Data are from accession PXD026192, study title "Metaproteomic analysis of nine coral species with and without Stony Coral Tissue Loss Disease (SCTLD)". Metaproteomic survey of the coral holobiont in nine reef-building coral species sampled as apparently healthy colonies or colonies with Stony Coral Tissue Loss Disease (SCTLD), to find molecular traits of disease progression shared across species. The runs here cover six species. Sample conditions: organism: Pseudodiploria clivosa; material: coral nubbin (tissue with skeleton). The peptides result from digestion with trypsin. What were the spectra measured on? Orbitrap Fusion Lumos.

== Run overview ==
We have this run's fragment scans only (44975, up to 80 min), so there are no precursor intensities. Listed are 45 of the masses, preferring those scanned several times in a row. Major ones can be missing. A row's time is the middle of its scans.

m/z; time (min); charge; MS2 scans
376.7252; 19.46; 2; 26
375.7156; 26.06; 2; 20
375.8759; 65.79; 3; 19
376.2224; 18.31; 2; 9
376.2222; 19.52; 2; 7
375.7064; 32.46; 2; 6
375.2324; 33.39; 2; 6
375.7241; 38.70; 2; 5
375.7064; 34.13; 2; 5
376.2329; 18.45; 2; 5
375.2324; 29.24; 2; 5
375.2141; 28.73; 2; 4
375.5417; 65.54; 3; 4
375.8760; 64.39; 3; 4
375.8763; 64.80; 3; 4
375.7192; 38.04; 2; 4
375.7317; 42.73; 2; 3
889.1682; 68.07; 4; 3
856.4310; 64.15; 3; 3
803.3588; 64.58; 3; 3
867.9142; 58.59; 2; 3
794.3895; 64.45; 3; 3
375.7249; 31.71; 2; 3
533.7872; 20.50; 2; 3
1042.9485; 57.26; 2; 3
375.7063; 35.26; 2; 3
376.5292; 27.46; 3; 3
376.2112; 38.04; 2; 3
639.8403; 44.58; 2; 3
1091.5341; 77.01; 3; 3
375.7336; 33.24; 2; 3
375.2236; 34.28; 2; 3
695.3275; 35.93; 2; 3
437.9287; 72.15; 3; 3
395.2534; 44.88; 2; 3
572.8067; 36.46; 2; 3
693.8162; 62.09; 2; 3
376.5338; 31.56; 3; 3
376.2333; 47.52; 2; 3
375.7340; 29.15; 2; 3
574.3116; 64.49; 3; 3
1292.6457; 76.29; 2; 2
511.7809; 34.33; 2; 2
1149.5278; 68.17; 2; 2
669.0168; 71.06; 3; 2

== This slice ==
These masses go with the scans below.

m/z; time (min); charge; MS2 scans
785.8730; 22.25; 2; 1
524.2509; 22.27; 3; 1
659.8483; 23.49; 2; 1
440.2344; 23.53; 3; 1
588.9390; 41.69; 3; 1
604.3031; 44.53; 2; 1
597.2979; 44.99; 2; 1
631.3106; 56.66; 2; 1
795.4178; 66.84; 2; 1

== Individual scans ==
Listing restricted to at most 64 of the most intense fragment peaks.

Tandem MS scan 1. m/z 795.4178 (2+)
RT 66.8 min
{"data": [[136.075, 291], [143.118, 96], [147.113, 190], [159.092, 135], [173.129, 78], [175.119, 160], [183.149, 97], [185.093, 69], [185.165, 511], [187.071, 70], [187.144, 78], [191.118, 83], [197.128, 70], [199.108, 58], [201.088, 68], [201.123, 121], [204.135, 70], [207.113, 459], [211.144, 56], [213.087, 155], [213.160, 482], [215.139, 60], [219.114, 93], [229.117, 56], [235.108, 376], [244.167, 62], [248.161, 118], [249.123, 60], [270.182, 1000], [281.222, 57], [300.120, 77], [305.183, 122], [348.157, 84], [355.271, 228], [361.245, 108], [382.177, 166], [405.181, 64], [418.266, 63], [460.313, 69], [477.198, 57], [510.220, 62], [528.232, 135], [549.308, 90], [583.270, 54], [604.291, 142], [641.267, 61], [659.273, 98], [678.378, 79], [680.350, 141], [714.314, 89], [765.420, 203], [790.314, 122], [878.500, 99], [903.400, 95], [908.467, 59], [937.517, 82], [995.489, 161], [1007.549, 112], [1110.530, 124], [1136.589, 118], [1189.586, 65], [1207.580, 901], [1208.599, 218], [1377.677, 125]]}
Rank 1: LVGLPDALDM[Oxidation]MLTGK [0.95]
What each peak is:
* 147.113 = y1
* 183.149 = int. LP-CO
* 185.093 = int. PD-CO
* 185.165 = a2
* 187.071 = int. DA
* 187.144 = int. LT-CO
* 197.128 = int. LT-H2O
* 201.123 = int. LD-CO
* 204.135 = y2
* 211.144 = int. LP
* 213.087 = int. PD
* 213.160 = b2
* 215.139 = int. LT
* 229.117 = int. LD
* 270.182 = b3
* 305.183 = y3
* 418.266 = y4
* 549.308 = y5
* 604.291 = y11++
* 659.273 = int. PDALDM[Oxidation]
* 995.489 = y9
* 1110.530 = y10
* 1207.580 = y11
* 1377.677 = y13

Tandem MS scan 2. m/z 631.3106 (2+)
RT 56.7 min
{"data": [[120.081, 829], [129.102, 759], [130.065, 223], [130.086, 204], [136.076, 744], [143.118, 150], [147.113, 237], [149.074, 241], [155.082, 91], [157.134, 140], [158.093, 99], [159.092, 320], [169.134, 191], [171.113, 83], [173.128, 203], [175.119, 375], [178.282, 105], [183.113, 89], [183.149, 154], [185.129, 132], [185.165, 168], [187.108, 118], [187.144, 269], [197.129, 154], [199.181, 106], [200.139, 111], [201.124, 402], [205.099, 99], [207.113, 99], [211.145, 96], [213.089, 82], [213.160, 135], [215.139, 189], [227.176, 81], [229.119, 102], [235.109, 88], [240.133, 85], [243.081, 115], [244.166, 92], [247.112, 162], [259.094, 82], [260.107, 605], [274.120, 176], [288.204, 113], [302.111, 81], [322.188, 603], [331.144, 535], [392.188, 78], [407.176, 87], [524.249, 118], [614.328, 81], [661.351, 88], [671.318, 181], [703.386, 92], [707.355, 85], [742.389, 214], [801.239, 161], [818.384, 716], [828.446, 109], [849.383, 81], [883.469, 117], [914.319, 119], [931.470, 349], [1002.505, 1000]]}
Rank 1: MQAIFFSDFR [0.90]
What each peak is:
* 120.081 = immonium F
* 158.093 = y1-NH3
* 175.119 = y1
* 243.081 = b2-NH3
* 260.107 = b2
* 322.188 = y2
* 331.144 = b3
* 524.249 = y4
* 671.318 = y5
* 818.384 = y6
* 931.470 = y7
* 1002.505 = y8

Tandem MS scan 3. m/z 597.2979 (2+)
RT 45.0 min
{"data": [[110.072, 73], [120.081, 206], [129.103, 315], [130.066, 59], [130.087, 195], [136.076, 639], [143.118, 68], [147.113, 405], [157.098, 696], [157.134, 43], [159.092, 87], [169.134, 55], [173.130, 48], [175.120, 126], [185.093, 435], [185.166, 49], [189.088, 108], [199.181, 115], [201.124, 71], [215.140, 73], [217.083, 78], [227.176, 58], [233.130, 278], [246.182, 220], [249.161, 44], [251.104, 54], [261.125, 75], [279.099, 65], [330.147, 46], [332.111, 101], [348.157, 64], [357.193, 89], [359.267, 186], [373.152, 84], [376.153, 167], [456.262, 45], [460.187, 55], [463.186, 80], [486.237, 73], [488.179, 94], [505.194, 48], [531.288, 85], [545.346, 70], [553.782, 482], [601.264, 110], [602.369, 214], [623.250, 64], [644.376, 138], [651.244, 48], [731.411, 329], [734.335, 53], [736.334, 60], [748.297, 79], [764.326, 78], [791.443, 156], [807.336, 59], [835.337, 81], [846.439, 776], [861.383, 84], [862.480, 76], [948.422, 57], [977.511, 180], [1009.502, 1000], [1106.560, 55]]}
Rank 1: SEDAFLENLR [0.99]
What each peak is:
* 120.081 = immonium F
* 175.120 = y1
* 189.088 = a2
* 217.083 = b2
* 332.111 = b3
* 531.288 = y4
* 553.782 = y9++
* 644.376 = y5
* 791.443 = y6
* 862.480 = y7
* 977.511 = y8
* 1106.560 = y9

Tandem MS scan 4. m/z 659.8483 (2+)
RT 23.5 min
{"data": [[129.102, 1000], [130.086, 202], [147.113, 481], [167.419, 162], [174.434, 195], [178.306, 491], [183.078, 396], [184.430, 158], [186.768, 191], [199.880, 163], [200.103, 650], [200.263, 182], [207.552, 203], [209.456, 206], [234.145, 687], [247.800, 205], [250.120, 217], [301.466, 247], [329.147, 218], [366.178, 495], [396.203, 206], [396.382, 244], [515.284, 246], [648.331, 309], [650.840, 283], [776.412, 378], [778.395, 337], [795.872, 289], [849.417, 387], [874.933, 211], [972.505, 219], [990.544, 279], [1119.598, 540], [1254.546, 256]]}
Rank 1: AQETLKN[Deamidated]DALSK [0.95]
What each peak is:
* 129.102 = y1-H2O
* 130.086 = y1-NH3
* 147.113 = y1
* 183.078 = b2-NH3
* 200.103 = b2
* 234.145 = y2
* 329.147 = b3
* 515.284 = y5-H2O
* 648.331 = y6
* 650.840 = parent-H2O++
* 776.412 = y7
* 990.544 = y9
* 1119.598 = y10

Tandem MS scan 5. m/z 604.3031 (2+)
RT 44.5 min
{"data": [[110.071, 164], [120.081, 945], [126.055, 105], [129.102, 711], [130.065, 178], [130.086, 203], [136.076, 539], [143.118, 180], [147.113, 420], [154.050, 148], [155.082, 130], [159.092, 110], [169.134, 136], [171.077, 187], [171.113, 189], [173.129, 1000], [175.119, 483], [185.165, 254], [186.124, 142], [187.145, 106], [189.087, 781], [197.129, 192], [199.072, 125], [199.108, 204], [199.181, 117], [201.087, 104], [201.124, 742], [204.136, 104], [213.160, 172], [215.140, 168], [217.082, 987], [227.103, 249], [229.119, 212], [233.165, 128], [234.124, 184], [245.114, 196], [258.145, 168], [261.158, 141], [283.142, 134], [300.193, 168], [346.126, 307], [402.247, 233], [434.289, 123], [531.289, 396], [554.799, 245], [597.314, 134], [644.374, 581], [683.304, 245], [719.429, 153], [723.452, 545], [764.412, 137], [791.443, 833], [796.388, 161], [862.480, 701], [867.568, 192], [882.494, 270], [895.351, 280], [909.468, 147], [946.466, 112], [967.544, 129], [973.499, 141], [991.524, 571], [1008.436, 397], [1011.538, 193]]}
Rank 1: not identified

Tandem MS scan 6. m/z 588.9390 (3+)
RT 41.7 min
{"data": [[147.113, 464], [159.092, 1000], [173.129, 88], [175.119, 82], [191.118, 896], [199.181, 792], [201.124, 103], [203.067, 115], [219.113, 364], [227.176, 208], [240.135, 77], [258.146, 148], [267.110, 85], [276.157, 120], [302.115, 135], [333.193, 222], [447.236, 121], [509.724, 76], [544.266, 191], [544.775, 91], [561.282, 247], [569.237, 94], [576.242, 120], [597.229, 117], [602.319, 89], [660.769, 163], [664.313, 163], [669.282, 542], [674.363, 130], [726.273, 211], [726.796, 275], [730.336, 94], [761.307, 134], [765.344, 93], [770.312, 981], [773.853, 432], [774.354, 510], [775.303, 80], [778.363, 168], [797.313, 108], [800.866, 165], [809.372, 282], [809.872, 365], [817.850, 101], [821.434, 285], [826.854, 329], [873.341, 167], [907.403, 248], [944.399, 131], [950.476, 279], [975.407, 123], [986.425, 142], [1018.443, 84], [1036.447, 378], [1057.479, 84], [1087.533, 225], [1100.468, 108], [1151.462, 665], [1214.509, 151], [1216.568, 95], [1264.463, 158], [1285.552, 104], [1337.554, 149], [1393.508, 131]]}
Rank 1: FASN[Deamidated]QEHEFINNWK [0.85] or FASNQ[Deamidated]EHEFINNWK [0.10]
The site of the modification is ambiguous.
What each peak is, assuming the first:
* 147.113 = y1
* 159.092 = immonium W
* 191.118 = a2
* 219.113 = b2
* 333.193 = y2
* 447.236 = y3
* 544.266 = y8++
* 561.282 = y4
* 664.313 = y10-NH3++
* 674.363 = y5
* 730.336 = y11++
* 765.344 = y12-NH3++
* 773.853 = y12++
* 774.354 = y12++ isotope
* 809.372 = y13++
* 809.872 = y13++ isotope
* 821.434 = y6
* 950.476 = y7
* 1087.533 = y8
* 1216.568 = y9

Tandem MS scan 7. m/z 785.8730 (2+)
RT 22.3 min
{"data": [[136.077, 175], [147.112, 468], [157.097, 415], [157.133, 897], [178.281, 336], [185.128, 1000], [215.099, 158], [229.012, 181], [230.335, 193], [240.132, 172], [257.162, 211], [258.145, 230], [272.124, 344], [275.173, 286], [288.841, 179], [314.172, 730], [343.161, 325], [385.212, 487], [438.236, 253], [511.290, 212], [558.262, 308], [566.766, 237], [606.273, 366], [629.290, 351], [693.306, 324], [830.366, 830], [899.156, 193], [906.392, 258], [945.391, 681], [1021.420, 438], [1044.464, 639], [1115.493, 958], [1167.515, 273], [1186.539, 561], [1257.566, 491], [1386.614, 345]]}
Rank 1: ALEAAAVDHSSDEQK [0.99]
What each peak is:
* 147.112 = y1
* 157.133 = a2
* 185.128 = b2
* 257.162 = y2-H2O
* 258.145 = y2-NH3
* 272.124 = int. EAA
* 275.173 = y2
* 314.172 = b3
* 343.161 = int. EAAA
* 385.212 = b4
* 438.236 = b5-H2O
* 558.262 = y10++
* 606.273 = y5
* 629.290 = y12++
* 693.306 = y6
* 830.366 = y7
* 945.391 = y8
* 1044.464 = y9
* 1115.493 = y10
* 1167.515 = b12
* 1186.539 = y11
* 1257.566 = y12
* 1386.614 = y13

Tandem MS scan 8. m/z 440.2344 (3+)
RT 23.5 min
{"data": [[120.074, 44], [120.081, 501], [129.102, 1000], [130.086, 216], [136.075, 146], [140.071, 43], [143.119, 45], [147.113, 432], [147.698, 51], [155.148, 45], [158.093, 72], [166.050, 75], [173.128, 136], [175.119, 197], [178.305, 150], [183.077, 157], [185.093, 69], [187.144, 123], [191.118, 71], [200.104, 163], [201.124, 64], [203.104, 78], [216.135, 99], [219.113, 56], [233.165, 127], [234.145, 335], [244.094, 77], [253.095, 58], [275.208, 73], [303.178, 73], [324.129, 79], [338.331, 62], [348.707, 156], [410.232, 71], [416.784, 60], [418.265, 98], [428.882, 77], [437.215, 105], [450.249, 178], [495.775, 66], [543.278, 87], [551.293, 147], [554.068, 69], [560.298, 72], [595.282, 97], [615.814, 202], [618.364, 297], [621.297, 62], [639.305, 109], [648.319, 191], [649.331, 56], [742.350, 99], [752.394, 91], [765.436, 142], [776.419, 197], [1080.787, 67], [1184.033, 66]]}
Same neutral mass as scan 4, at another charge and at about the same time. Shared peaks include that scan's b2, y1, y2, y6 and y7.
Rank 1: AQETLKN[Deamidated]DALSK [0.95]
What each peak is:
* 129.102 = y1-H2O
* 130.086 = y1-NH3
* 147.113 = y1
* 183.077 = b2-NH3
* 200.104 = b2
* 201.124 = y4-NH3++
* 216.135 = y2-H2O
* 234.145 = y2
* 418.265 = y4
* 495.775 = y9++
* 543.278 = b5
* 551.293 = y10-H2O++
* 560.298 = y10++
* 615.814 = y11-NH3++
* 648.319 = y6
* 776.419 = y7

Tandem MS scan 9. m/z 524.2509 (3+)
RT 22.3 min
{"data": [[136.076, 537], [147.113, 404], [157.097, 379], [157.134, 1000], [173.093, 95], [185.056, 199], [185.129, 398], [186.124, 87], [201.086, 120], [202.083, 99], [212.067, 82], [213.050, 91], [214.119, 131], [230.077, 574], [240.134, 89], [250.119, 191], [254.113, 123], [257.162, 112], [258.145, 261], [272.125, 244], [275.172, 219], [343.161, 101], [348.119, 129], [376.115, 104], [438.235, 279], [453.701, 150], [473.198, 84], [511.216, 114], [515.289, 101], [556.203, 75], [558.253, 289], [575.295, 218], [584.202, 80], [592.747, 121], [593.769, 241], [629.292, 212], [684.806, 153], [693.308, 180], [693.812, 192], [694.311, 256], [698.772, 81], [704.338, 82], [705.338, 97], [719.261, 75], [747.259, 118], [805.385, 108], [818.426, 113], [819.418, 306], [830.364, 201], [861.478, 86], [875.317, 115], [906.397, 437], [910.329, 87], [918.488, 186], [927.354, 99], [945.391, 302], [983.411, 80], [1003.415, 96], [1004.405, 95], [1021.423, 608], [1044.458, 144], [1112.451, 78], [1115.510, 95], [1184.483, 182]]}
The same neutral mass as scan 7, at another charge and at about the same time. The peaks in common include that scan's y2, y6, y7, y8, y9, y10, y10++ and y12++.
Rank 1: ALEAAAVDHSSDEQK [0.99]
What each peak is:
* 147.113 = y1
* 157.134 = a2
* 185.129 = b2
* 214.119 = int. AAA
* 254.113 = int. EAA-H2O
* 257.162 = y2-H2O
* 258.145 = y2-NH3
* 272.125 = int. EAA
* 275.172 = y2
* 343.161 = int. EAAA
* 438.235 = b5-H2O
* 473.198 = y8++
* 558.253 = y10++
* 593.769 = y11++
* 629.292 = y12++
* 684.806 = y13-H2O++
* 693.308 = y6
* 693.812 = y13++
* 694.311 = y13++ isotope
* 830.364 = y7
* 945.391 = y8
* 1044.458 = y9
* 1115.510 = y10

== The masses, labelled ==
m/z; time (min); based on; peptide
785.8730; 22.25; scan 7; ALEAAAVDHSSDEQK
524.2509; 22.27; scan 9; ALEAAAVDHSSDEQK
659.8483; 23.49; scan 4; AQETLKN[Deamidated]DALSK
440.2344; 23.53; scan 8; AQETLKN[Deamidated]DALSK
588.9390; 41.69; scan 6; FASN[Deamidated]QEHEFINNWK (site uncertain)
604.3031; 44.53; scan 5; no label
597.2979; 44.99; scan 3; SEDAFLENLR
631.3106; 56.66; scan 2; MQAIFFSDFR
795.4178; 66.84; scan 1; LVGLPDALDM[Oxidation]MLTGK